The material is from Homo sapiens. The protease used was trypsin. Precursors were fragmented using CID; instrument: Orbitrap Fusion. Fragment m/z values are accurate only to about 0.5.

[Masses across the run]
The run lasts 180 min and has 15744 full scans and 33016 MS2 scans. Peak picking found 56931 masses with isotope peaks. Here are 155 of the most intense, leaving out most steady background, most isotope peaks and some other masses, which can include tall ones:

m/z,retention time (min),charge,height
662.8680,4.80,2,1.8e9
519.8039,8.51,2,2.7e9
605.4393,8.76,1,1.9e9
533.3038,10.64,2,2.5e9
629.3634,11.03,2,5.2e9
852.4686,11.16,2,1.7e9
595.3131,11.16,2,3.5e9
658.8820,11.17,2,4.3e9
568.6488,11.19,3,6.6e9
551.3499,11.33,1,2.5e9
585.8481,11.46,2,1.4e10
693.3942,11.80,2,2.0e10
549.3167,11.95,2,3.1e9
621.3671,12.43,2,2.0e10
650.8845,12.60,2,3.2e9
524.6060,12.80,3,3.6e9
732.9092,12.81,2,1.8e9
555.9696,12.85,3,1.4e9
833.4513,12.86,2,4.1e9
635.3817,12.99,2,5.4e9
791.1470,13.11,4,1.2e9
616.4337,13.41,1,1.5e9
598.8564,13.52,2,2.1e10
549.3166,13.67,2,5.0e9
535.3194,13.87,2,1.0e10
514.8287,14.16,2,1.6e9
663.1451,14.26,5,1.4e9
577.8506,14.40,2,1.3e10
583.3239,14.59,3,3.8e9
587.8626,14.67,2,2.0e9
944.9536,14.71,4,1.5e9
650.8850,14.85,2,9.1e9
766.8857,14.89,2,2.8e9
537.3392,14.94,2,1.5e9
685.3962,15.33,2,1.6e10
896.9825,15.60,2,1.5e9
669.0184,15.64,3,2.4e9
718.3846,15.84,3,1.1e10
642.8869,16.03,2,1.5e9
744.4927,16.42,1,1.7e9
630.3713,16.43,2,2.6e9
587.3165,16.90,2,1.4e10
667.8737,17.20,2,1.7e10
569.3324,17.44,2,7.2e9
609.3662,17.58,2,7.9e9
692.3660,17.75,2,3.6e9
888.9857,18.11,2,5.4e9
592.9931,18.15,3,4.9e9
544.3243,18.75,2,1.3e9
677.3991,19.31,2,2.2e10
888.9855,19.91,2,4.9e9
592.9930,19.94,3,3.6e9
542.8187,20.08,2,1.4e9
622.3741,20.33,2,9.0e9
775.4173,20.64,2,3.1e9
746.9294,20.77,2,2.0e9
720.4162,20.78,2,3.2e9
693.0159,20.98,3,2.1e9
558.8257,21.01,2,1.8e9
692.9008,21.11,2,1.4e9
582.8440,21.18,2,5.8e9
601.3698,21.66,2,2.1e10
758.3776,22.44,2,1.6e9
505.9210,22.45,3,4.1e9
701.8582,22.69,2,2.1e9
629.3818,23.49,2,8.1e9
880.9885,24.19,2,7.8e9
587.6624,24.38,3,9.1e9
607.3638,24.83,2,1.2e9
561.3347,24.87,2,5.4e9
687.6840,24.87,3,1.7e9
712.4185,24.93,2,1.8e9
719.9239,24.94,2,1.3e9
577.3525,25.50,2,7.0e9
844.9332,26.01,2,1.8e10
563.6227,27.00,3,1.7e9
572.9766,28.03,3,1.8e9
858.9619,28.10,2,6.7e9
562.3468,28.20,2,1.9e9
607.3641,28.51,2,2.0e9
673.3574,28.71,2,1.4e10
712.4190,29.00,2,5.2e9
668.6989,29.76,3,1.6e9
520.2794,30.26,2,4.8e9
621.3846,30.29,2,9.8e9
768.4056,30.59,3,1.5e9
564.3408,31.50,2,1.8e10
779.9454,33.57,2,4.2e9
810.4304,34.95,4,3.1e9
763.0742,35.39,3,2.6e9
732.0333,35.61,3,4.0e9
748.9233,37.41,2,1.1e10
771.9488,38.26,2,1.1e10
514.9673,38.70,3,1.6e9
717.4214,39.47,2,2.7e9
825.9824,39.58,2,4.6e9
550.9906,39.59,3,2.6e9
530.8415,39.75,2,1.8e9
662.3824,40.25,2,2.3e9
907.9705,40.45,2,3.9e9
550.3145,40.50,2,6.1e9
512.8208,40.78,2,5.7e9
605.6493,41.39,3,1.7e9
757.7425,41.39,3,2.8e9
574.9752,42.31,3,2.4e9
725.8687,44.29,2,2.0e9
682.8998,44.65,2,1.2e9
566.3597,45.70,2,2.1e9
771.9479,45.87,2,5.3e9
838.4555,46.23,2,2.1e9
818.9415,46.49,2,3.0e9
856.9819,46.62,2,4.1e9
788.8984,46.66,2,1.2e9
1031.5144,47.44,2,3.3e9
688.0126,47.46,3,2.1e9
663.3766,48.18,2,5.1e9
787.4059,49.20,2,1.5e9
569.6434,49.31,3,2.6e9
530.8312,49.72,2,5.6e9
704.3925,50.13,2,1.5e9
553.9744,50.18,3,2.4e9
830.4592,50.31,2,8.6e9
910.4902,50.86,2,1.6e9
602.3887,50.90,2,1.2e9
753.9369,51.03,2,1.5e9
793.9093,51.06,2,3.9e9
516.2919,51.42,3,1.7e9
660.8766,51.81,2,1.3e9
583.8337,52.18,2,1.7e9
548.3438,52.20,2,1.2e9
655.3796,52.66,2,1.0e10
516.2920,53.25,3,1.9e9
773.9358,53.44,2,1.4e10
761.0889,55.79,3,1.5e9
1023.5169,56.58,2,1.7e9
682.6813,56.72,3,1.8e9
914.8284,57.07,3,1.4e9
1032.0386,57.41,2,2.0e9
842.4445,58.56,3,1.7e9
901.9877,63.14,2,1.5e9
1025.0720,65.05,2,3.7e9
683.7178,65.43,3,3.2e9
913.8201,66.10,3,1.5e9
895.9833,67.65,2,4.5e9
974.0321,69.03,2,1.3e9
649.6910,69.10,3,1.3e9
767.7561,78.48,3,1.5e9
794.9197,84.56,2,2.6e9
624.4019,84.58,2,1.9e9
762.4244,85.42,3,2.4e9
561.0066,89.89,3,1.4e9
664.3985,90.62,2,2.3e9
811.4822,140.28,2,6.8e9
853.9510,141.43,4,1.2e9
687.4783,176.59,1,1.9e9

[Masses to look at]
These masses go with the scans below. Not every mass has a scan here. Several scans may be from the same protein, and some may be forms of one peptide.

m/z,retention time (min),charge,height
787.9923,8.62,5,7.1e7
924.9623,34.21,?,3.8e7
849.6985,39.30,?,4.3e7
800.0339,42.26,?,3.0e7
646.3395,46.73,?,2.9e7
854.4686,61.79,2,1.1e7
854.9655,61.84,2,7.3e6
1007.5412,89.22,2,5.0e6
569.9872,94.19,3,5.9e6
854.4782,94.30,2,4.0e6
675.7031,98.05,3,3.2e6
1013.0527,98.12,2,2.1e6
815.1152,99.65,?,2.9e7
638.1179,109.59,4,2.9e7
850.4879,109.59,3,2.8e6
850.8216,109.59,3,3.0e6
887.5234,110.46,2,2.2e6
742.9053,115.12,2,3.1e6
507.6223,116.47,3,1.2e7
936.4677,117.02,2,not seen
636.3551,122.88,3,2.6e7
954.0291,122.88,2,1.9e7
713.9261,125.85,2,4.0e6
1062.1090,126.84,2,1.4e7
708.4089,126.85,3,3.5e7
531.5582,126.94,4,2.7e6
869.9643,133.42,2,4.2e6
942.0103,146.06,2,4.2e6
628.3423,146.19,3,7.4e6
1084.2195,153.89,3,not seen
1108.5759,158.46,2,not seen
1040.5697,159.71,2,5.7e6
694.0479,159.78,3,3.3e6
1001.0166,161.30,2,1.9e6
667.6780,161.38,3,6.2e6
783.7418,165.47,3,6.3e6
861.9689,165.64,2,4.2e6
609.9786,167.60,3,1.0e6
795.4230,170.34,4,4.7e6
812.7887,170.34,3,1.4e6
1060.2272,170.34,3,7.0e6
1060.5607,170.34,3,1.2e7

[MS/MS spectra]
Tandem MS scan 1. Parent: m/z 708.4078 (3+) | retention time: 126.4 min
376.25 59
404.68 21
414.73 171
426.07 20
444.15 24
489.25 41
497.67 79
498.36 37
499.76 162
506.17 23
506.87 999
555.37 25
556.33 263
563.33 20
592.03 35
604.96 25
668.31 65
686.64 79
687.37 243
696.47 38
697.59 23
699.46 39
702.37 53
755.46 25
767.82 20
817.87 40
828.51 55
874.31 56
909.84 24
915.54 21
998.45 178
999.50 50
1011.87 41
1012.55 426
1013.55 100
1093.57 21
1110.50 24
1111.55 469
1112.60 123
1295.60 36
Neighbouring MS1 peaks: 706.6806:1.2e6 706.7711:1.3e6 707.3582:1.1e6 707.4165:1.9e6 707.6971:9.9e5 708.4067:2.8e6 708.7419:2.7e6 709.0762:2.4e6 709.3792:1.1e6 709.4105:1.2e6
Matches:
1. (+229.16)-PVEISADGLPSPNQLK(+229.16): 99%
Protein: 1-phosphatidylinositol 4,5-bisphosphate phosphodiesterase gamma-1 (PLCG1, P19174)
Fragment assignments: y(1) (376.25), y(2) (489.25), y(5) (828.51), y(5)^2 (414.73), y(6) (915.54), y(7) (1012.55), y(7)^2 (506.87), y(8)^2 (563.33), y(9)^2 (592.03), b(2) (426.07), b(3) (555.37), b(4) (668.31), b(5) (755.46), b(8) (998.45), b(8)^2 (499.76), b(9) (1111.55), b(9)^2 (556.33), b(10)^2 (604.96), b(11) (1295.60), b(14)^2 (817.87), b(15)^2 (874.31), b(9)-18 (1093.57), b(8) 13C (999.50), y(7) 13C (1013.55), b(9) 13C (1112.60)

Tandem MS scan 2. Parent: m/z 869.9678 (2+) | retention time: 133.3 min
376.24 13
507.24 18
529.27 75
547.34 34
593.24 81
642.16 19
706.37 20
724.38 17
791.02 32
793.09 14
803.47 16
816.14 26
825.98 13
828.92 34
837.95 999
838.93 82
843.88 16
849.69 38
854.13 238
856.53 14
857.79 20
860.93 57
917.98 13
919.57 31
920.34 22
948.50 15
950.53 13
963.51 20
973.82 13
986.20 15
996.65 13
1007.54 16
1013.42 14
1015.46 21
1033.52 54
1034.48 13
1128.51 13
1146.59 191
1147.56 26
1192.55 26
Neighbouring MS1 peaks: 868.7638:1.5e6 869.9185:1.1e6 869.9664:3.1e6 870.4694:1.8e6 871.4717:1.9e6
Matches:
1. (+229.16)-TM(+15.99)DLPFLEASTLR: 90%
Protein: 1-phosphatidylinositol 4,5-bisphosphate phosphodiesterase gamma-1 (PLCG1, P19174)
Fragment assignments: y(5) (547.34), y(9) (1033.52), y(10) (1146.59), b(3) (593.24), b(4) (706.37), b(8) (1192.55), y(5)-18 (529.27), y(8)-17 (919.57), y(9)-18 (1015.46), p-18^2 (860.93), y(9) 13C (1034.48), y(10) 13C (1147.56)

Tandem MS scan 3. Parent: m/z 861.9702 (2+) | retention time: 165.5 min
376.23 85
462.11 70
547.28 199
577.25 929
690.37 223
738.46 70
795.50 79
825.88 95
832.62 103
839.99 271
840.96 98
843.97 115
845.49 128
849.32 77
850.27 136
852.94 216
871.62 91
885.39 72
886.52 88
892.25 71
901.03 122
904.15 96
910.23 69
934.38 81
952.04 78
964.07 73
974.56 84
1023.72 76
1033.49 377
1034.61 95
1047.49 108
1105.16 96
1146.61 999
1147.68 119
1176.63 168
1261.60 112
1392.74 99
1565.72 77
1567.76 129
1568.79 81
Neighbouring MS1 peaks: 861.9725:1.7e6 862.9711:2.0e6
Compared with scan 2, the neutral mass is about 16.00 Da lighter. Shared peaks include that scan's y(5), y(9) and y(10). Moved by the same mass: scan 2's b(3) to 577.25, b(4) to 690.37, b(8) to 1176.63.
Matches:
1. (+229.16)-TMDLPFLEASTLR: 99%
Protein: 1-phosphatidylinositol 4,5-bisphosphate phosphodiesterase gamma-1 (PLCG1, P19174)
Fragment assignments: y(5) (547.28), y(9) (1033.49), y(10) (1146.61), y(11) (1261.60), y(12) (1392.74), b(2) (462.11), b(3) (577.25), b(4) (690.37), b(6) (934.38), b(7) (1047.49), b(8) (1176.63), p-18^2 (852.94), y(9) 13C (1034.61), y(10) 13C (1147.68)

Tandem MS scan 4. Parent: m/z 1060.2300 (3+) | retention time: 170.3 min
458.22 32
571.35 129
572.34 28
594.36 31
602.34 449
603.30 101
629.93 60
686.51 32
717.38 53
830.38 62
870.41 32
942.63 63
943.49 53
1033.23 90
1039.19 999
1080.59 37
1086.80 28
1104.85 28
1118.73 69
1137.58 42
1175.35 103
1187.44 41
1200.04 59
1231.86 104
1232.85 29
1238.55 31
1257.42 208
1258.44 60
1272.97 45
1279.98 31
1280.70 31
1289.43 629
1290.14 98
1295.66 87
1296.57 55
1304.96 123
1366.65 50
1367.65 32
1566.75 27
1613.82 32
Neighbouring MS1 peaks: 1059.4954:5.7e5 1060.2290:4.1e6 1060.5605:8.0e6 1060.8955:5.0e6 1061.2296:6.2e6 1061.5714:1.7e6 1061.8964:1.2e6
Matches:
1. (+229.16)-DLLPSDM(+15.99)AVALLEAQAGTGHIIDPATSAR: 99%
Protein: Plectin (PLEC, Q15149)
Fragment assignments: y(6) (602.34), y(7) (717.38), y(8) (830.38), y(10) (1080.59), y(11) (1137.58), y(12) (1238.55), y(13) (1295.66), y(14) (1366.65), y(26)^2 (1304.96), b(2) (458.22), b(3) (571.35), b(6) (870.41), b(13) (1613.82), b(16)^2 (942.63), b(20)^2 (1118.73), b(21)^2 (1175.35), b(22)^2 (1231.86), b(23)^2 (1289.43), b(3) 13C (572.34), y(6) 13C (603.30), y(13) 13C (1296.57), y(14) 13C (1367.65)

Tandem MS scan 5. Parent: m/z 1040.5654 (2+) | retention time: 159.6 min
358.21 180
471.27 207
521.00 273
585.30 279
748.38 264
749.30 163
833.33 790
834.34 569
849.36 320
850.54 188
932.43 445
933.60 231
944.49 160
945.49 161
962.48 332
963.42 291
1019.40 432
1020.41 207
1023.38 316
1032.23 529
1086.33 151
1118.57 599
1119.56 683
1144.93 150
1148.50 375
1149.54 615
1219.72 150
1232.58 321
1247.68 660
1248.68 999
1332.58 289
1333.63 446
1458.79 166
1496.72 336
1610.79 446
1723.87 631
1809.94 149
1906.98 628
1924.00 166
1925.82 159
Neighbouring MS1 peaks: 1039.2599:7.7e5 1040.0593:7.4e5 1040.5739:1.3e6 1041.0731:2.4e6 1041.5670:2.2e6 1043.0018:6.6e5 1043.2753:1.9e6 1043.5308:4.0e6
Matches:
1. (+229.16)-QLNYTIGEVPISFVDR: 99%
Protein: Dolichol-phosphate mannosyltransferase subunit 1 (DPM1, O60762)
Fragment assignments: y(7) (833.33), y(8) (932.43), y(10) (1118.57), y(12) (1332.58), b(1) (358.21), b(2) (471.27), b(3) (585.30), b(4) (748.38), b(5) (849.36), b(6) (962.48), b(7) (1019.40), b(8) (1148.50), b(9) (1247.68), b(6)-18 (944.49), b(6)-17 (945.49), b(4) 13C (749.30), b(5) 13C (850.54), y(8) 13C (933.60), b(7) 13C (1020.41)

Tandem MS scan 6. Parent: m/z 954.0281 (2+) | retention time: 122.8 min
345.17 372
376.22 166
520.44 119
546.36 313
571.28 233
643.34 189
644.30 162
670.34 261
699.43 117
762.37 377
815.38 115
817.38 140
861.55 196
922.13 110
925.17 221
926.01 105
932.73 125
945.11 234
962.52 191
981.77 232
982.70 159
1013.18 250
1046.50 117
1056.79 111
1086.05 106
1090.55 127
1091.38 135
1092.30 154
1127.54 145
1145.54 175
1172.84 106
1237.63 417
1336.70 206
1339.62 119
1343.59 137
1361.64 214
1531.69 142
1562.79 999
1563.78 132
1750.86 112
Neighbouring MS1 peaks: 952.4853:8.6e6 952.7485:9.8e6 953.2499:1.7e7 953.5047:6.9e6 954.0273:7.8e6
Matches:
1. (+229.16)-DPEVFQTVSEGLK(+229.16): 99%
Protein: EH domain-containing protein 3 (EHD3, Q9NZN3)
Fragment assignments: y(1) (376.22), y(3) (546.36), y(5) (762.37), y(6) (861.55), y(7) (962.52), y(8) (1090.55), y(9) (1237.63), y(10) (1336.70), y(12) (1562.79), b(1) (345.17), b(3) (571.28), b(4) (670.34), b(5) (817.38), b(7) (1046.50), b(8) (1145.54), b(10) (1361.64), b(12) (1531.69), b(8)-18 (1127.54), b(10)-18 (1343.59), p-18^2 (945.11), y(12) 13C (1563.78)

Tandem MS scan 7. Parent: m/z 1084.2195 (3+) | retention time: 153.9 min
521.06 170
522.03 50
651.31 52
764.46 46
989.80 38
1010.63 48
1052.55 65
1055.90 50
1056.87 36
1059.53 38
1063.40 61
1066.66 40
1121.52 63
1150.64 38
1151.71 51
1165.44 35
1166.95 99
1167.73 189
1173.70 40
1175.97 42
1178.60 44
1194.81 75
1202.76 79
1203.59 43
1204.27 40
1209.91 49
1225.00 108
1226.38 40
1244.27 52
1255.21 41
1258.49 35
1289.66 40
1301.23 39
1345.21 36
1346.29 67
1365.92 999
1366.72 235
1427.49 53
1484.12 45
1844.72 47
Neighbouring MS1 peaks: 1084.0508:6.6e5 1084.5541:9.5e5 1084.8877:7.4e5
Matches:
1. NGILYLEDPVNHEWYPHYFVLTSSK(+229.16): 90%
Protein: 1-phosphatidylinositol 4,5-bisphosphate phosphodiesterase gamma-1 (PLCG1, P19174)
Fragment assignments: y(4) (651.31), y(5) (764.46), y(7) (1010.63), y(8) (1173.70), y(17)^2 (1166.95), y(18)^2 (1225.00), y(21)^2 (1427.49), y(22)^3 (989.80), b(12) (1365.92), b(19)^2 (1194.81), b(20)^2 (1244.27), b(12) 13C (1366.72)

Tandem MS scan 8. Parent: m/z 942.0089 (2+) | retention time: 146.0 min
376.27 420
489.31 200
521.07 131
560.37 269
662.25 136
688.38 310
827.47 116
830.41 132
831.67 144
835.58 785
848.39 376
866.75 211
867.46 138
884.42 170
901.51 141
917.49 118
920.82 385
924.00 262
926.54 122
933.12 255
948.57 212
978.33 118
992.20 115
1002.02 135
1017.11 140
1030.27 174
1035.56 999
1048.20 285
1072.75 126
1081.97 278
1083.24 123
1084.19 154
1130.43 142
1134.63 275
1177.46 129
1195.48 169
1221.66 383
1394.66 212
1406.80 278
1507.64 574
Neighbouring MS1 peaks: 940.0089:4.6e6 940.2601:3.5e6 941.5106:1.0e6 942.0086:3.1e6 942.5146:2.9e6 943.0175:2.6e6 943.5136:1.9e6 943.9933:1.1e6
Matches:
1. DPYTGQSVSLFQALK(+229.16): 99%
Protein: Plectin (PLEC, Q15149)
Fragment assignments: y(1) (376.27), y(2) (489.31), y(3) (560.37), y(4) (688.38), y(5) (835.58), y(6) (948.57), y(7) (1035.56), y(8) (1134.63), y(9) (1221.66), y(11) (1406.80), y(14)^2 (884.42), b(6) (662.25), b(8) (848.39), b(11) (1195.48), b(13) (1394.66), b(8)-18 (830.41), b(11)-18 (1177.46), b(14) or y(12) (1507.64), p-18^2 (933.12)

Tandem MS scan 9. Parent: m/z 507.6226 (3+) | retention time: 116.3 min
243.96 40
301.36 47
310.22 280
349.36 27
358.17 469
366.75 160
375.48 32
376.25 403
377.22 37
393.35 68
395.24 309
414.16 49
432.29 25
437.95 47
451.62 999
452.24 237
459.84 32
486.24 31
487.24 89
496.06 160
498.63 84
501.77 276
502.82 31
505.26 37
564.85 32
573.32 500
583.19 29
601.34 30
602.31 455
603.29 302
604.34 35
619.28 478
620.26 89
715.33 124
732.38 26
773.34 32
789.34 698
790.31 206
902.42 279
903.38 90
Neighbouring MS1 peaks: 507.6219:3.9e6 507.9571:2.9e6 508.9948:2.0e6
Matches:
1. (+229.16)-ELMWLNEK(+229.16): 98%
Protein: Plectin (PLEC, Q15149)
Fragment assignments: y(1) (376.25), y(2) (505.26), y(3) (619.28), y(3)^2 (310.22), y(4) (732.38), y(4)^2 (366.75), y(5)^2 (459.84), b(4) (789.34), b(4)^2 (395.24), b(5) (902.42), b(5)^2 (451.62), b(7)^2 (573.32), y(1)-18 (358.17), y(2)-18 (487.24), y(3)-18 (601.34), y(3)-17 (602.31), y(4)-17 (715.33), p-18^3 (501.77), y(1) 13C (377.22), y(3) 13C (620.26), b(4) 13C (790.31), b(5) 13C (903.38)

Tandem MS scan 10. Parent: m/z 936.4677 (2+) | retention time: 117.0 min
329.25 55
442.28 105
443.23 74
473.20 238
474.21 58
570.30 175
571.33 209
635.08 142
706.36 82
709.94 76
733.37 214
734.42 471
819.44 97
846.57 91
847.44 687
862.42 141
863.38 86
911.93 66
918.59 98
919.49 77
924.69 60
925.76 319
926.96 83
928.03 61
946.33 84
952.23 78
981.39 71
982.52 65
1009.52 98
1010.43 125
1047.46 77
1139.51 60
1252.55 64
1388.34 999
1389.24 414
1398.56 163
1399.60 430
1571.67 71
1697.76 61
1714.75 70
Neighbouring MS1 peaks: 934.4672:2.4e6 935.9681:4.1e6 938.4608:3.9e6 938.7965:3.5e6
Matches:
1. (+229.16)-AGDFLEANYMNLQ(+0.98)R: 35%
2. (+229.16)-AGDFLEANYMN(+0.98)LQR: 15%
The fragments leave the site open.
Protein: Complement C3 (C3, P01024), if the peptide is right
Fragment assignments (top candidate): y(8) (1010.43), y(9) (1139.51), y(9)^2 (570.30), y(10) (1252.55), y(11) (1399.60), y(13) (1571.67), b(3) (473.20), b(5) (733.37), b(6) (862.42), b(8) (1047.46), b(13) (1697.76), b(3) 13C (474.21), b(6) 13C (863.38)

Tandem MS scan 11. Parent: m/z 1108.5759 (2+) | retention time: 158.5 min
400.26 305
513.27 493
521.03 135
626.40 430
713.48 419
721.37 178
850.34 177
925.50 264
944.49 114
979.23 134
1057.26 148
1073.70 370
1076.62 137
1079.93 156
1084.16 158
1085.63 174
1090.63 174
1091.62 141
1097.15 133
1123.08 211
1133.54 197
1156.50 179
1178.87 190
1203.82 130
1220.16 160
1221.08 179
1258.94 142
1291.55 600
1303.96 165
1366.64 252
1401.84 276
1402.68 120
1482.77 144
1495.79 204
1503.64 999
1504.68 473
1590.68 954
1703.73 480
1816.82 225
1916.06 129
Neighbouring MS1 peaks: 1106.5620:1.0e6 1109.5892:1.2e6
Matches:
1. (+229.16)-AVLLSPDLQAEEWSC(+57.02)LR: 90%
Protein: MAM domain-containing protein 2 (MAMDC2, Q7Z304)
Fragment assignments: y(5) (721.37), y(6) (850.34), y(7) (979.23), y(10) (1291.55), y(12) (1503.64), y(13) (1590.68), y(14) (1703.73), y(15) (1816.82), y(16) (1916.06), b(2) (400.26), b(3) (513.27), b(4) (626.40), b(5) (713.48), b(7) (925.50), b(11) (1366.64), b(12) (1495.79), y(12) 13C (1504.68)

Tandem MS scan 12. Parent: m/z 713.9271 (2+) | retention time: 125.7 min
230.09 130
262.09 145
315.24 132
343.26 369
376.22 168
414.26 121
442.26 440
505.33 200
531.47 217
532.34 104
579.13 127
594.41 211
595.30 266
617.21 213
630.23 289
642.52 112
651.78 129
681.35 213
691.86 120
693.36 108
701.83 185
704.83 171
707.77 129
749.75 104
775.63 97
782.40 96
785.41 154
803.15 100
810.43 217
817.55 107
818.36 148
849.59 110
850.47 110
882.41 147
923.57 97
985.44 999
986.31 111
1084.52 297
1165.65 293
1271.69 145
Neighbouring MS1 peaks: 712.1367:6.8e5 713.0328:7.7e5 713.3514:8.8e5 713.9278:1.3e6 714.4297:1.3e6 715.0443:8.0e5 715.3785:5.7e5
Matches:
1. (+229.16)-LVPAAELLESR: 99%
Protein: Plectin (PLEC, Q15149)
Fragment assignments: y(2) (262.09), y(5) (617.21), y(9) (985.44), y(10) (1084.52), b(1) (343.26), b(2) (442.26), b(5) (681.35), b(6) (810.43), b(7) (923.57), b(9) (1165.65), a(1) (315.24), a(2) (414.26), a(6) (782.40), p-18^2 (704.83), y(9) 13C (986.31)

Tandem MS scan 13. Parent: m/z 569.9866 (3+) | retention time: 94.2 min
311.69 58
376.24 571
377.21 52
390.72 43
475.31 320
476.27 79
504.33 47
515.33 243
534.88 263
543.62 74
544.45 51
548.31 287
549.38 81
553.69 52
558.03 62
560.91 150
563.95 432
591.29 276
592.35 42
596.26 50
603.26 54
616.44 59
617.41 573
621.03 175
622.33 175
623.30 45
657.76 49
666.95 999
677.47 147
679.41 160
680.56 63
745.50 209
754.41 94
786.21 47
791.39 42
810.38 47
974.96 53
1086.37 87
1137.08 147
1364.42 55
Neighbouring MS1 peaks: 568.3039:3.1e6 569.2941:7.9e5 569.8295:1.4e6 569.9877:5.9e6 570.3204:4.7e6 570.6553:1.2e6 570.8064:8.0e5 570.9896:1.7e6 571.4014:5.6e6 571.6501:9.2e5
Matches:
1. TVEGAGSIAAATGFVK(+229.16): 99%
Protein: Alpha-synuclein (SNCA, P37840)
Fragment assignments: y(1) (376.24), y(2) (475.31), y(3) (622.33), y(3)^2 (311.69), y(4) (679.41), y(5)^2 (390.72), y(9)^2 (553.69), y(14)^2 (754.41), b(13) (1086.37), b(13)^2 (543.62), b(14)^2 (617.41), b(15)^2 (666.95), y(14)-18^2 (745.50), b(13)-18^2 (534.88), b(15)-18^2 (657.76), b(12)^2 or b(6) (515.33), p-18^3 (563.95), y(1) 13C (377.21), y(2) 13C (476.27), y(3) 13C (623.30), y(4) 13C (680.56)

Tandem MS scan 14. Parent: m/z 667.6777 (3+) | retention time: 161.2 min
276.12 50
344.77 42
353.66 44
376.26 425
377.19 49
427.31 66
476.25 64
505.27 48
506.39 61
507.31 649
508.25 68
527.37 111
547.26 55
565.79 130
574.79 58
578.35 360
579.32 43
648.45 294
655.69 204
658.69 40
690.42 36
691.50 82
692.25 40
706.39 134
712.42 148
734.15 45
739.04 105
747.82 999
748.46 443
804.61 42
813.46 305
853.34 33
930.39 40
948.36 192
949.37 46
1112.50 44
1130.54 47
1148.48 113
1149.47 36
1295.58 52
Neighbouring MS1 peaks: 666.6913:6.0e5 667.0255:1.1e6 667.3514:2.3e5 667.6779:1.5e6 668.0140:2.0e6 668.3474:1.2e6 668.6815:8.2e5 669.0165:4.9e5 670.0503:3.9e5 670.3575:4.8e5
Matches:
1. DPYTEQTISLFQAMK(+229.16): 99%
Protein: Plectin (PLEC, Q15149)
Fragment assignments: y(1) (376.26), y(2) (507.31), y(3) (578.35), y(4) (706.39), y(4)^2 (353.66), y(5) (853.34), y(5)^2 (427.31), y(7)^2 (527.37), b(6) (734.15), b(8) (948.36), b(10) (1148.48), b(11) (1295.58), b(11)^2 (648.45), b(12)^2 (712.42), b(13)^2 (747.82), b(8)-18 (930.39), b(10)-18 (1130.54), b(10)-18^2 (565.79), b(13)-18^2 (739.04), y(12)^2 or b(14)^2 (813.46), y(1) 13C (377.19), y(2) 13C (508.25), y(3) 13C (579.32), b(8) 13C (949.37), b(10) 13C (1149.47)

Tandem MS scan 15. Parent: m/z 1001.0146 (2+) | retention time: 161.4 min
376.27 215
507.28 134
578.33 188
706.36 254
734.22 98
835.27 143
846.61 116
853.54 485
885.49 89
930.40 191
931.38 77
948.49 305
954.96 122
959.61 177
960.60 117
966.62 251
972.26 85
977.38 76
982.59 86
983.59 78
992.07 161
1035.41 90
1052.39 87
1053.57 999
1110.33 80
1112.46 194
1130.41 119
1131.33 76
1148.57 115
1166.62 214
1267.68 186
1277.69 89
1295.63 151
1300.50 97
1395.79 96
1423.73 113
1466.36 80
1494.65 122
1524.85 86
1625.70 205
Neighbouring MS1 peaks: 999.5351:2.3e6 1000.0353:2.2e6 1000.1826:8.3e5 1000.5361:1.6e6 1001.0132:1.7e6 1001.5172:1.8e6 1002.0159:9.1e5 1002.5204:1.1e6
Same neutral mass as scan 14, at another charge and at about the same time. Recurring here: that scan's b(6), b(10), b(11), y(1), y(2), y(3), y(4) and y(5).
Matches:
1. DPYTEQTISLFQAMK(+229.16): 99%
Protein: Plectin (PLEC, Q15149)
Fragment assignments: y(1) (376.27), y(2) (507.28), y(3) (578.33), y(4) (706.36), y(5) (853.54), y(6) (966.62), y(7) (1053.57), y(8) (1166.62), y(9) (1267.68), y(10) (1395.79), y(11) (1524.85), b(6) (734.22), b(7) (835.27), b(9) (1035.41), b(10) (1148.57), b(11) (1295.63), b(12) (1423.73), b(13) (1494.65), b(14) (1625.70), b(8)-18 (930.40), b(8) or y(6)-18 (948.49), p-18^2 (992.07)

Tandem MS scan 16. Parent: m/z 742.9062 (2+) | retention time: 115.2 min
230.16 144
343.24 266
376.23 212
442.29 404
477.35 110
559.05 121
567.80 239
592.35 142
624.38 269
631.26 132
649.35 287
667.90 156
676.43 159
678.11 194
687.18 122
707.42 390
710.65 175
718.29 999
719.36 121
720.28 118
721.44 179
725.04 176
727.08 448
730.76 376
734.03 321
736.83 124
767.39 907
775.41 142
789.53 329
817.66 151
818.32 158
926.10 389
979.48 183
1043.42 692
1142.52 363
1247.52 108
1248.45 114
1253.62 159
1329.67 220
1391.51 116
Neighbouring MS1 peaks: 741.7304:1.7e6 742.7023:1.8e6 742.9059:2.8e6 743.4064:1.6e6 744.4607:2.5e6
Matches:
1. (+229.16)-IVPLDWNGEGR: 90%
Protein: Contactin-associated protein-like 2 (CNTNAP2, Q9UHC6)
Fragment assignments: y(6) (718.29), y(9) (1043.42), y(10) (1142.52), b(1) (343.24), b(2) (442.29), b(5) (767.39), b(9) (1253.62), a(4) (624.38), p-18^2 (734.03), y(6) 13C (719.36)

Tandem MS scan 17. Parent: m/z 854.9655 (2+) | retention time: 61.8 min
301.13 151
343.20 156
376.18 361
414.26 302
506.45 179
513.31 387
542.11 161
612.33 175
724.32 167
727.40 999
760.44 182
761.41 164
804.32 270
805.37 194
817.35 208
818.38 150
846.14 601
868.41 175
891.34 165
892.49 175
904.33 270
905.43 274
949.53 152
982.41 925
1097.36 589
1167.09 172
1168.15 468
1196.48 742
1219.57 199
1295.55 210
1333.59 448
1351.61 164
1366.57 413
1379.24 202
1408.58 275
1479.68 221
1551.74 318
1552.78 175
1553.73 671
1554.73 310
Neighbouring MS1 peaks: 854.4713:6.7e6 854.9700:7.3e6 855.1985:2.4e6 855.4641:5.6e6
Matches:
1. (+229.16)-LFGQ(+0.98)ESGPSAEK(+229.16): 90%
Protein: FUN14 domain-containing protein 2 (FUNDC2, Q9BWH2)
Fragment assignments: y(1) (376.18), y(5) (760.44), y(6) (817.35), y(7) (904.33), y(10) (1219.57), y(11) (1366.57), b(1) (343.20), b(5) (805.37), b(6) (892.49), b(7) (949.53), b(11) (1333.59), p-18^2 (846.14)

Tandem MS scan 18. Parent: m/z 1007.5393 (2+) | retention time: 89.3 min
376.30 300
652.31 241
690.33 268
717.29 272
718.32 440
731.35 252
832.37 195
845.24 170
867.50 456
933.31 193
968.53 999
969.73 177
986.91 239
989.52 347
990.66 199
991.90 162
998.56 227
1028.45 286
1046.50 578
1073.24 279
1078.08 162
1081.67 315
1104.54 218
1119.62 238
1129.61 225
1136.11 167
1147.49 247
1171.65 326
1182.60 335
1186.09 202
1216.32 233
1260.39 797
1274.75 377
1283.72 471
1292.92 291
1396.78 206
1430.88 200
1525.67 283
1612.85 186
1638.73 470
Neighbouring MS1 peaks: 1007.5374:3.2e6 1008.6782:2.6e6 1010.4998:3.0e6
Matches:
1. THYSELTTLTSQYIK(+229.16): 99%
Protein: Plectin (PLEC, Q15149)
Fragment assignments: y(1) (376.30), y(3) (652.31), y(5) (867.50), y(6) (968.53), y(7) (1081.67), y(8) (1182.60), y(9) (1283.72), y(10) (1396.78), y(12) (1612.85), b(6) (731.35), b(7) (832.37), b(8) (933.31), b(9) (1046.50), b(10) (1147.49), b(13) (1525.67), b(14) (1638.73), b(9)-18 (1028.45), b(10)-18 (1129.61), p-18^2 (998.56)

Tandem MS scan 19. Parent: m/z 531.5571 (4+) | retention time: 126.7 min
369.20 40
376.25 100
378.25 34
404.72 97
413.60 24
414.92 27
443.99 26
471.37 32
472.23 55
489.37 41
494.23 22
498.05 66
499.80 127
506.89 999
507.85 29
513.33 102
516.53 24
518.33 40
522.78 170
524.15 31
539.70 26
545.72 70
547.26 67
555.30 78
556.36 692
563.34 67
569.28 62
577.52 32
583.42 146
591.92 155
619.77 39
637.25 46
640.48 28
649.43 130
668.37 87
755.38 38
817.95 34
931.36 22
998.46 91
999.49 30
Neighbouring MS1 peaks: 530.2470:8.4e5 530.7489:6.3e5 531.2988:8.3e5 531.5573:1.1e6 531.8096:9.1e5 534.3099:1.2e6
Same neutral mass as scan 1, at another charge and at about the same time. The peaks in common include scan 1's b(8)^2, b(9)^2, b(14)^2, y(1), y(2), y(7)^2, y(8)^2 and y(9)^2.
Matches:
1. (+229.16)-PVEISADGLPSPNQLK(+229.16): 99%
Protein: 1-phosphatidylinositol 4,5-bisphosphate phosphodiesterase gamma-1 (PLCG1, P19174)
Fragment assignments: y(1) (376.25), y(2) (489.37), y(7)^2 (506.89), y(8)^2 (563.34), y(9)^2 (591.92), y(10)^2 (649.43), b(3) (555.30), b(4) (668.37), b(5) (755.38), b(8) (998.46), b(8)^2 (499.80), b(9)^2 (556.36), b(14)^2 (817.95), b(9)-18^2 (547.26), b(8) 13C (999.49)

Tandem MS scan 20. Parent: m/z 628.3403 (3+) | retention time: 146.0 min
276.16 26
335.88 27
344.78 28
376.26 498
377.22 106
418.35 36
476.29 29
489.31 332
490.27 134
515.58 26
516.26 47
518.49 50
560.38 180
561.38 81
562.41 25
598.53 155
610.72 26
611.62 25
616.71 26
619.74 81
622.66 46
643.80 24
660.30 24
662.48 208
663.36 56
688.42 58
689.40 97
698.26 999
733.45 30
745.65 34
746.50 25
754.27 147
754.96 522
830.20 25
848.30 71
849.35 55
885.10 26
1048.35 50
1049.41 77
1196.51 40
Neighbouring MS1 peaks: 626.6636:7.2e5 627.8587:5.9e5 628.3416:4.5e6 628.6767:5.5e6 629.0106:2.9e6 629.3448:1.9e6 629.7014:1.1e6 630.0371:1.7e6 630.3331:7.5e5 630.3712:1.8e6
Same neutral mass as scan 8, in a different charge state and at about the same time. Shared peaks include scan 8's b(8), y(1), y(2), y(3) and y(4).
Matches:
1. DPYTGQSVSLFQALK(+229.16): 99%
Protein: Plectin (PLEC, Q15149)
Fragment assignments: y(1) (376.26), y(2) (489.31), y(3) (560.38), y(4) (688.42), y(4)^2 (344.78), y(5)^2 (418.35), y(7)^2 (518.49), b(8) (848.30), b(10) (1048.35), b(11)^2 (598.53), b(12)^2 (662.48), b(13)^2 (698.26), b(14)^2 or y(12)^2 (754.27), y(1) 13C (377.22), y(2) 13C (490.27), y(3) 13C (561.38)

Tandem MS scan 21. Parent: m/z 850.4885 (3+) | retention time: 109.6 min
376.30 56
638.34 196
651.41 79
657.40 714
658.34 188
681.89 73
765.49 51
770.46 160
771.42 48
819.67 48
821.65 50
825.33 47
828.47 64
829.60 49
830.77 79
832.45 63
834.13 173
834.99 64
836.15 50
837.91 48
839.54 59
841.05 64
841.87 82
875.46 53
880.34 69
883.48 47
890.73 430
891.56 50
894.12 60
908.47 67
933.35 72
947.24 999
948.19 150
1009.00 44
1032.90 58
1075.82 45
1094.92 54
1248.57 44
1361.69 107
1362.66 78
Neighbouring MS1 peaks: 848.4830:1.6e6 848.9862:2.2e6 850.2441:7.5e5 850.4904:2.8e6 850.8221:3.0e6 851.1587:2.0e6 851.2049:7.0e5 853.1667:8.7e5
Matches:
1. (+229.16)-LEGHELPNELPAHLLPPSK(+229.16): 90%
Protein: EH domain-containing protein 3 (EHD3, Q9NZN3)
Fragment assignments: y(1) (376.30), y(4) (657.40), y(5) (770.46), y(6) (883.48), y(10)^2 (651.41), y(13)^2 (821.65), b(6) (908.47), b(9) (1248.57), b(10) (1361.69), b(12)^2 (765.49), b(13)^2 (834.13), b(14)^2 (890.73), b(15)^2 (947.24), a(4) (638.34), y(4) 13C (658.34), y(5) 13C (771.42), b(10) 13C (1362.66)

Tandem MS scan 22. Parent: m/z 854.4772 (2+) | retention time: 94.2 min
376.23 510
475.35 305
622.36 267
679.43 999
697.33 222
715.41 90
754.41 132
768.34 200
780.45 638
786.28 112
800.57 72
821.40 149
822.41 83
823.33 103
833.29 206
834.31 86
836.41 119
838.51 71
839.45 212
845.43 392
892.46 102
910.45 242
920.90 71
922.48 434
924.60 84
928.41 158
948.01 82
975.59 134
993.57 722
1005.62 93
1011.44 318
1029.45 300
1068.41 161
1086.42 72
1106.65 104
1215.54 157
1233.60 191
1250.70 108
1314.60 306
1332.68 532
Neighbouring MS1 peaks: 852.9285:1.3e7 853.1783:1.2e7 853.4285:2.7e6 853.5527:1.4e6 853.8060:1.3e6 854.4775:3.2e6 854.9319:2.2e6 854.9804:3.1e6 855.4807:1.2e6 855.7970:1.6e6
Same neutral mass as scan 13, at another charge and at about the same time. Shared peaks include that scan's b(13), y(1), y(2), y(3), y(4) and y(14)^2.
Matches:
1. TVEGAGSIAAATGFVK(+229.16): 99%
Protein: Alpha-synuclein (SNCA, P37840)
Fragment assignments: y(1) (376.23), y(2) (475.35), y(3) (622.36), y(4) (679.43), y(5) (780.45), y(7) (922.48), y(8) (993.57), y(9) (1106.65), y(11) (1250.70), y(14)^2 (754.41), b(8) (715.41), b(9) (786.28), b(11) (928.41), b(12) (1029.45), b(13) (1086.42), b(14) (1233.60), b(15) (1332.68), y(8)-18 (975.59), b(8)-18 (697.33), b(9)-18 (768.34), b(10)-18 (839.45), b(11)-18 (910.45), b(12)-18 (1011.44), b(13)-18 (1068.41), b(14)-18 (1215.54), b(15)-18 (1314.60), p-18^2 (845.43)

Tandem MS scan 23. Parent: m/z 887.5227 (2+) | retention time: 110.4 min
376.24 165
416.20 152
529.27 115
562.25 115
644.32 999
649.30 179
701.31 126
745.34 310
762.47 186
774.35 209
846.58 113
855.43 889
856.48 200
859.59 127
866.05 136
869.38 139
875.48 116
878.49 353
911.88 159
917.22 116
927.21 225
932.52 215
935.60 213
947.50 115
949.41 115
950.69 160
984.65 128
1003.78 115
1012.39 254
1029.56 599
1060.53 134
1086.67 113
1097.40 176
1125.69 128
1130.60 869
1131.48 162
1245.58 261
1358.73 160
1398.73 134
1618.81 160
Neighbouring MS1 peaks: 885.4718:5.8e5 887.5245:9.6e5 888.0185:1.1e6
Matches:
1. (+229.16)-SVIDTPGILSGEK(+229.16): 99%
Protein: EH domain-containing protein 3 (EHD3, Q9NZN3)
Fragment assignments: y(1) (376.24), y(3) (562.25), y(4) (649.30), y(5) (762.47), y(6) (875.48), y(7) (932.52), y(8) (1029.56), y(9) (1130.60), y(10) (1245.58), y(11) (1358.73), b(2) (416.20), b(3) (529.27), b(4) (644.32), b(5) (745.34), b(9) (1125.69), b(12) (1398.73), p-18^2 (878.49), y(9) 13C (1131.48)

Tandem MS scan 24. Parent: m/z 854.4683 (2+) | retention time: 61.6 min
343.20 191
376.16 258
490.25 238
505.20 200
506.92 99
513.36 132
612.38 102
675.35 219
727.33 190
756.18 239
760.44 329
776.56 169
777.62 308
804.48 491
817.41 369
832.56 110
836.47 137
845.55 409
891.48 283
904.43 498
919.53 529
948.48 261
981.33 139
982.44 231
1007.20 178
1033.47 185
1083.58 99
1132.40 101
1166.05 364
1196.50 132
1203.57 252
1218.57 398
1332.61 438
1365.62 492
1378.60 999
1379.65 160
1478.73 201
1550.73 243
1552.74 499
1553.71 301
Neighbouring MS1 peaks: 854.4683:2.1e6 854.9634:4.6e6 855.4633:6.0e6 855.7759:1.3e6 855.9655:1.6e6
Compared with scan 17, this peptide measures about 0.99 Da lighter. Recurring here: scan 17's b(1), y(1), y(5), y(6) and y(7).
Matches:
1. (+229.16)-LFGQESGPSAEK(+229.16): 99%
Protein: FUN14 domain-containing protein 2 (FUNDC2, Q9BWH2)
Fragment assignments: y(1) (376.16), y(2) (505.20), y(5) (760.44), y(6) (817.41), y(7) (904.43), y(8) (1033.47), y(10) (1218.57), y(11) (1365.62), b(1) (343.20), b(2) (490.25), b(4) (675.35), b(5) (804.48), b(6) (891.48), b(7) (948.48), b(9) (1132.40), b(10) (1203.57), b(11) (1332.61), p-18^2 (845.55)

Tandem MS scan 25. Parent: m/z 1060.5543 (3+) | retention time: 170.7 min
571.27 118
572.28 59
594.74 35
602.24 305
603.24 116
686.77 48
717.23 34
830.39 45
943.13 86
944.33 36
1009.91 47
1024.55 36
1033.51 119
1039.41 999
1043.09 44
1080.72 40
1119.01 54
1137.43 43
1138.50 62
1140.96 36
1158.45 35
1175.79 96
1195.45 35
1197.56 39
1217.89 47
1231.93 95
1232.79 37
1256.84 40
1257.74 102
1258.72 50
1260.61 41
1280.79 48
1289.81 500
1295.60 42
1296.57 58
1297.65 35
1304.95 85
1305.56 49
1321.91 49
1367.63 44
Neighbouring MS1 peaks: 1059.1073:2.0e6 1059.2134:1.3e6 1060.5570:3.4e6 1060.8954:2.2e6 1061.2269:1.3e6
Matches:
1. (+229.16)-DLLPSDM(+15.99)AVALLEAQ(+0.98)AGTGHIIDPATSAR: 45%
2. (+229.16)-DLLP(+15.99)SDMAVALLEAQ(+0.98)AGTGHIIDPATSAR: 10%
The fragments leave the site open.
Protein: Plectin (PLEC, Q15149), if the peptide is right
Fragment assignments (top candidate): y(6) (602.24), y(7) (717.23), y(8) (830.39), y(11) (1137.43), y(13) (1295.60), y(26)^2 (1304.95), b(3) (571.27), b(16)^2 (943.13), b(20)^2 (1119.01), b(21)^2 (1175.79), b(22)^2 (1231.93), b(23)^2 (1289.81), b(3) 13C (572.28), y(6) 13C (603.24)

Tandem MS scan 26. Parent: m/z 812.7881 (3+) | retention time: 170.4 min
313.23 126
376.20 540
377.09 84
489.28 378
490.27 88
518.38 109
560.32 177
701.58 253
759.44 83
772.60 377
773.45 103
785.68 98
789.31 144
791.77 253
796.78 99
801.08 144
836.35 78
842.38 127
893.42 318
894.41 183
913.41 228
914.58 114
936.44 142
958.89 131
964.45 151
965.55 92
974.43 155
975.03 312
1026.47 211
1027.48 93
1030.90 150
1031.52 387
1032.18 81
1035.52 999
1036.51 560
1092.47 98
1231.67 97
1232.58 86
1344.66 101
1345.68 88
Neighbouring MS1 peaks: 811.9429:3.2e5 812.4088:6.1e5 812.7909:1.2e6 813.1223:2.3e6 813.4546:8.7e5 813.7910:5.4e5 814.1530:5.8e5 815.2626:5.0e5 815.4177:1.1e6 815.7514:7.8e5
Matches:
1. (+229.16)-ETETVFVPVIQAGM(+15.99)EALK(+229.16): 99%
Protein: Protein transport protein Sec24C (SEC24C, P53992)
Fragment assignments: y(1) (376.20), y(2) (489.28), y(3) (560.32), y(5) (836.35), y(6) (893.42), y(7) (964.45), y(8) (1092.47), y(11)^2 (701.58), b(5) (789.31), b(6) (936.44), b(7) (1035.52), b(7)^2 (518.38), b(9) (1231.67), b(10) (1344.66), b(12)^2 (772.60), b(13)^2 (801.08), b(16)^2 (974.43), b(17)^2 (1031.52), y(1) 13C (377.09), y(2) 13C (490.27), y(6) 13C (894.41), y(7) 13C (965.55), b(7) 13C (1036.51), b(9) 13C (1232.58), b(10) 13C (1345.68)

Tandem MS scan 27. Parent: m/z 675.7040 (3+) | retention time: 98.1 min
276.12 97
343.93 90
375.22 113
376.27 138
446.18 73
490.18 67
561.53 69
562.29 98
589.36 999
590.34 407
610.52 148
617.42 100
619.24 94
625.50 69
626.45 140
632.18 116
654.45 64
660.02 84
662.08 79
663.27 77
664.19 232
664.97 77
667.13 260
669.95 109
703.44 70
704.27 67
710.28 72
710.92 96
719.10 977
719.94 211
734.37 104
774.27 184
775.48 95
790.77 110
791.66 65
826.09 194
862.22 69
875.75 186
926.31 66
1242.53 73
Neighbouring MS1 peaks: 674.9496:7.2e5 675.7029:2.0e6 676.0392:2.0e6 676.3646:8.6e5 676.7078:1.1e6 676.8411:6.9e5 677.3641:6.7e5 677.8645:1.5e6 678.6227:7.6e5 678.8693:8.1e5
Matches:
1. (+229.16)-FLVPPPNQEAQEAVTR: 99%
Protein: Plectin (PLEC, Q15149)
Fragment assignments: y(2) (276.12), y(3) (375.22), y(4) (446.18), y(6) (703.44), y(7) (774.27), y(11) (1242.53), y(13)^2 (719.10), b(2) (490.18), b(3) (589.36), b(4)^2 (343.93), b(8)^2 (562.29), b(9)^2 (626.45), b(12)^2 (790.77), b(13)^2 (826.09), b(14)^2 (875.75), b(15)^2 (926.31), b(9)-18^2 (617.42), p-18^3 (669.95), b(3) 13C (590.34)

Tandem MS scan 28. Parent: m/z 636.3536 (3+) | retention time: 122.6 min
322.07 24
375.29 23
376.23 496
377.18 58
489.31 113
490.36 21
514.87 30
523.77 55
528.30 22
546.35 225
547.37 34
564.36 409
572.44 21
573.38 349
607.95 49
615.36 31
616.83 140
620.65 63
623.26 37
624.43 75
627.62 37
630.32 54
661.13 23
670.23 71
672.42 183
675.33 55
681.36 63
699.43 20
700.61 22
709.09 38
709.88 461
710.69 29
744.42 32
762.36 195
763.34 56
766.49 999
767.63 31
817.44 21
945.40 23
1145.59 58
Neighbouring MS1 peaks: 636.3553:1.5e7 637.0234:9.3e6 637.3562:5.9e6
Same neutral mass as scan 6, at another charge and at about the same time. Recurring here: that scan's b(4), b(5), b(8), y(1), y(3) and y(5).
Matches:
1. (+229.16)-DPEVFQTVSEGLK(+229.16): 99%
Protein: EH domain-containing protein 3 (EHD3, Q9NZN3)
Fragment assignments: y(1) (376.23), y(2) (489.31), y(3) (546.35), y(4) (675.33), y(5) (762.36), b(4) (670.23), b(5) (817.44), b(6) (945.40), b(7)^2 (523.77), b(8) (1145.59), b(8)^2 (573.38), b(9)^2 (616.83), b(10)^2 (681.36), b(11)^2 (709.88), b(12)^2 (766.49), y(3)-18 (528.30), y(5)-18 (744.42), b(7)-18^2 (514.87), b(8)-18^2 (564.36), b(9)-18^2 (607.95), b(10)-18^2 (672.42), y(1) 13C (377.18), y(2) 13C (490.36), y(3) 13C (547.37), y(5) 13C (763.34)

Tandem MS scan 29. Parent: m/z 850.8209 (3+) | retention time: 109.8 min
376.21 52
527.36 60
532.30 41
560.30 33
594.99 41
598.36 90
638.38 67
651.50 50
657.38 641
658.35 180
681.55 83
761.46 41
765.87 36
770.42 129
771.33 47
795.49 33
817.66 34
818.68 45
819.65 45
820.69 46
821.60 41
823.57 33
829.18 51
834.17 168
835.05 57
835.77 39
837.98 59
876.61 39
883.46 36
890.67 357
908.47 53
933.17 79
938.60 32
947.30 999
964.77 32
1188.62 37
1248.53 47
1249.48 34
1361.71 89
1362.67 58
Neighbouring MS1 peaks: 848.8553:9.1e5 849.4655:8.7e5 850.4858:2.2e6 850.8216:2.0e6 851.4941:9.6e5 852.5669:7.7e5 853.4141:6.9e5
Matches:
1. (+229.16)-LEGHELPNELPAHLLPPSK(+229.16) at M+1: 98%
Protein: EH domain-containing protein 3 (EHD3, Q9NZN3)
Fragment assignments: y(1) (376.21), y(3) (560.30), y(4) (657.38), y(5) (770.42), y(6) (883.46), y(9) (1188.62), y(9)^2 (594.99), y(10)^2 (651.50), b(5) (795.49), b(6) (908.47), b(9) (1248.53), b(10) (1361.71), b(10)^2 (681.55), b(12)^2 (765.87), b(13)^2 (834.17), b(14)^2 (890.67), b(15)^2 (947.30), a(4) (638.38), y(4) 13C (658.35), y(5) 13C (771.33), b(9) 13C (1249.48), b(10) 13C (1362.67)

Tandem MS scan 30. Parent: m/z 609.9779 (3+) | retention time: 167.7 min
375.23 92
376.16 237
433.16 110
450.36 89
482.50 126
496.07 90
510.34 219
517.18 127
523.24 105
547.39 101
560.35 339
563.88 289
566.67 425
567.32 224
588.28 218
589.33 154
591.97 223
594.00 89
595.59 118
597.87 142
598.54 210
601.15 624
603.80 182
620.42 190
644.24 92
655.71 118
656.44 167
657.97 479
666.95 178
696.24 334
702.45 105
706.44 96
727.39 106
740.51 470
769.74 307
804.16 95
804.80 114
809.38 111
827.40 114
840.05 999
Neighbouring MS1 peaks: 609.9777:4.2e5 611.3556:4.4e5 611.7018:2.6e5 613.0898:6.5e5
Matches:
1. (+229.16)-DPYTGQQISLFQAM: 90%
Protein: Plectin (PLEC, Q15149) (or a close relative)
Fragment assignments: y(4) (496.07), y(6) (696.24), y(7) (809.38), b(4) (706.44), b(7)^2 (510.34), b(8)^2 (566.67), b(10)^2 (666.95), b(11)^2 (740.51), b(13)^2 (840.05), b(10)-18^2 (657.97)

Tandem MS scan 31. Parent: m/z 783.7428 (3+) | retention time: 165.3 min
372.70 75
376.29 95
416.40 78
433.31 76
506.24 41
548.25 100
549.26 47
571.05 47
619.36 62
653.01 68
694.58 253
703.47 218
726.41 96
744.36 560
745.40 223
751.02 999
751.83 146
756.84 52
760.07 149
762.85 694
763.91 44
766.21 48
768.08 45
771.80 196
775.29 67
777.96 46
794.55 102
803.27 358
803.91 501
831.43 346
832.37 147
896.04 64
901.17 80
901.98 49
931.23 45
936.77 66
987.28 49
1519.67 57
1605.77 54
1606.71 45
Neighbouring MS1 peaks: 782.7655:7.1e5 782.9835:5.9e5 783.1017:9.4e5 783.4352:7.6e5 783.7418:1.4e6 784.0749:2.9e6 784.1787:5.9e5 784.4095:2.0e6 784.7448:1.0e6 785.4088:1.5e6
Matches:
1. (+229.16)-PM(+15.99)YDEIFYTLSPVDGK(+229.16): 60%
2. (+229.16)-P(+15.99)MYDEIFYTLSPVDGK(+229.16): 30%
The fragments leave the site open.
Protein: EH domain-containing protein 3 (EHD3, Q9NZN3)
Fragment assignments (top candidate): y(1) (376.29), y(2) (433.31), y(3) (548.25), y(5) (744.36), y(5)^2 (372.70), y(6) (831.43), b(8)^2 (653.01), b(9)^2 (703.47), b(10)^2 (760.07), b(11) (1605.77), b(11)^2 (803.27), b(3)-18 (619.36), b(9)-18^2 (694.58), b(10)-18^2 (751.02), b(11)-18^2 (794.55), p-18^3 (777.96), y(3) 13C (549.26), y(5) 13C (745.40), y(6) 13C (832.37), b(11) 13C (1606.71)

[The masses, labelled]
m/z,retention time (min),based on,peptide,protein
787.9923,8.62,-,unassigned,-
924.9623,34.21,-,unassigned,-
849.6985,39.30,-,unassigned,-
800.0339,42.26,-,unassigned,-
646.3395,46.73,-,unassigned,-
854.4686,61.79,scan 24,(+229.16)-LFGQESGPSAEK(+229.16),FUNDC2
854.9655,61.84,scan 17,(+229.16)-LFGQ(+0.98)ESGPSAEK(+229.16),FUNDC2
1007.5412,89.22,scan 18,THYSELTTLTSQYIK(+229.16),PLEC
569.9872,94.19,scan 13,TVEGAGSIAAATGFVK(+229.16),SNCA
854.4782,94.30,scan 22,TVEGAGSIAAATGFVK(+229.16),SNCA
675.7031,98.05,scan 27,(+229.16)-FLVPPPNQEAQEAVTR,PLEC
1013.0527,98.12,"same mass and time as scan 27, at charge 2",(+229.16)-FLVPPPNQEAQEAVTR,PLEC
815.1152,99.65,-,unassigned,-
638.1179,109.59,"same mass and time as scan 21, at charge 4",(+229.16)-LEGHELPNELPAHLLPPSK(+229.16),EHD3
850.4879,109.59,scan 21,(+229.16)-LEGHELPNELPAHLLPPSK(+229.16),EHD3
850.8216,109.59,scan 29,(+229.16)-LEGHELPNELPAHLLPPSK(+229.16) at M+1,EHD3
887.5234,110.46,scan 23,(+229.16)-SVIDTPGILSGEK(+229.16),EHD3
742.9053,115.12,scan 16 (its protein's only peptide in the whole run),(+229.16)-IVPLDWNGEGR,CNTNAP2 (rests on one peptide)
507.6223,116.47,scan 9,(+229.16)-ELMWLNEK(+229.16),PLEC
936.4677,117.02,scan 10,(+229.16)-AGDFLEANYMNLQ(+0.98)R (only a guess),"C3, if the peptide is right"
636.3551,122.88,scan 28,(+229.16)-DPEVFQTVSEGLK(+229.16),EHD3
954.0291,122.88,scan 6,(+229.16)-DPEVFQTVSEGLK(+229.16),EHD3
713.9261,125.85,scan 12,(+229.16)-LVPAAELLESR,PLEC
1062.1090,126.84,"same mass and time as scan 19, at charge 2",(+229.16)-PVEISADGLPSPNQLK(+229.16),PLCG1
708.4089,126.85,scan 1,(+229.16)-PVEISADGLPSPNQLK(+229.16),PLCG1
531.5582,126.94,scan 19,(+229.16)-PVEISADGLPSPNQLK(+229.16),PLCG1
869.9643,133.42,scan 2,(+229.16)-TM(+15.99)DLPFLEASTLR,PLCG1
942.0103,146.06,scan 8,DPYTGQSVSLFQALK(+229.16),PLEC
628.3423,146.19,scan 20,DPYTGQSVSLFQALK(+229.16),PLEC
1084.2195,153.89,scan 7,NGILYLEDPVNHEWYPHYFVLTSSK(+229.16),PLCG1
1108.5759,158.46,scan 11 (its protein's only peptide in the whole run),(+229.16)-AVLLSPDLQAEEWSC(+57.02)LR,MAMDC2 (rests on one peptide)
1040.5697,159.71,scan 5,(+229.16)-QLNYTIGEVPISFVDR,DPM1
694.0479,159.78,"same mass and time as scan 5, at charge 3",(+229.16)-QLNYTIGEVPISFVDR,DPM1
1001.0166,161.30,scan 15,DPYTEQTISLFQAMK(+229.16),PLEC
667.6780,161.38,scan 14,DPYTEQTISLFQAMK(+229.16),PLEC
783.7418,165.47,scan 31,(+229.16)-PM(+15.99)YDEIFYTLSPVDGK(+229.16) (site uncertain),EHD3
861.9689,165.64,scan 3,(+229.16)-TMDLPFLEASTLR,PLCG1
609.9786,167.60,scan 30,(+229.16)-DPYTGQQISLFQAM,PLEC (or a close relative)
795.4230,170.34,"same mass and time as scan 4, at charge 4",(+229.16)-DLLPSDM(+15.99)AVALLEAQAGTGHIIDPATSAR,PLEC
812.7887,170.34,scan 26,(+229.16)-ETETVFVPVIQAGM(+15.99)EALK(+229.16),SEC24C
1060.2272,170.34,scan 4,(+229.16)-DLLPSDM(+15.99)AVALLEAQAGTGHIIDPATSAR,PLEC
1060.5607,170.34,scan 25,(+229.16)-DLLPSDM(+15.99)AVALLEAQ(+0.98)AGTGHIIDPATSAR (only a guess),"PLEC, if the peptide is right"

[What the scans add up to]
- Scans 1, 2, 3, 7 and 19: 3 peptides of 1-phosphatidylinositol 4,5-bisphosphate phosphodiesterase gamma-1 (PLCG1, P19174). These scans cover residues 227-239, 441-456 and 492-516 of its 1290 residues.
- Scans 4, 8, 9, 12, 14, 15, 18, 20, 27 and 30: 8 peptides of Plectin (PLEC, Q15149). These scans cover residues 765-772, 993-1008, 1458-1472, 2916-2929, 3117-3127, 3184-3212, 3244-3258 and 3910-3924 of its 4684 residues. 1 of the peptides could also come from a close relative. Scan 25 may belong here too.
- Scans 6, 21, 23, 28, 29 and 31: 4 peptides of EH domain-containing protein 3 (EHD3, Q9NZN3). These scans cover residues 14-26, 150-162, 446-461 and 512-530 of its 535 residues.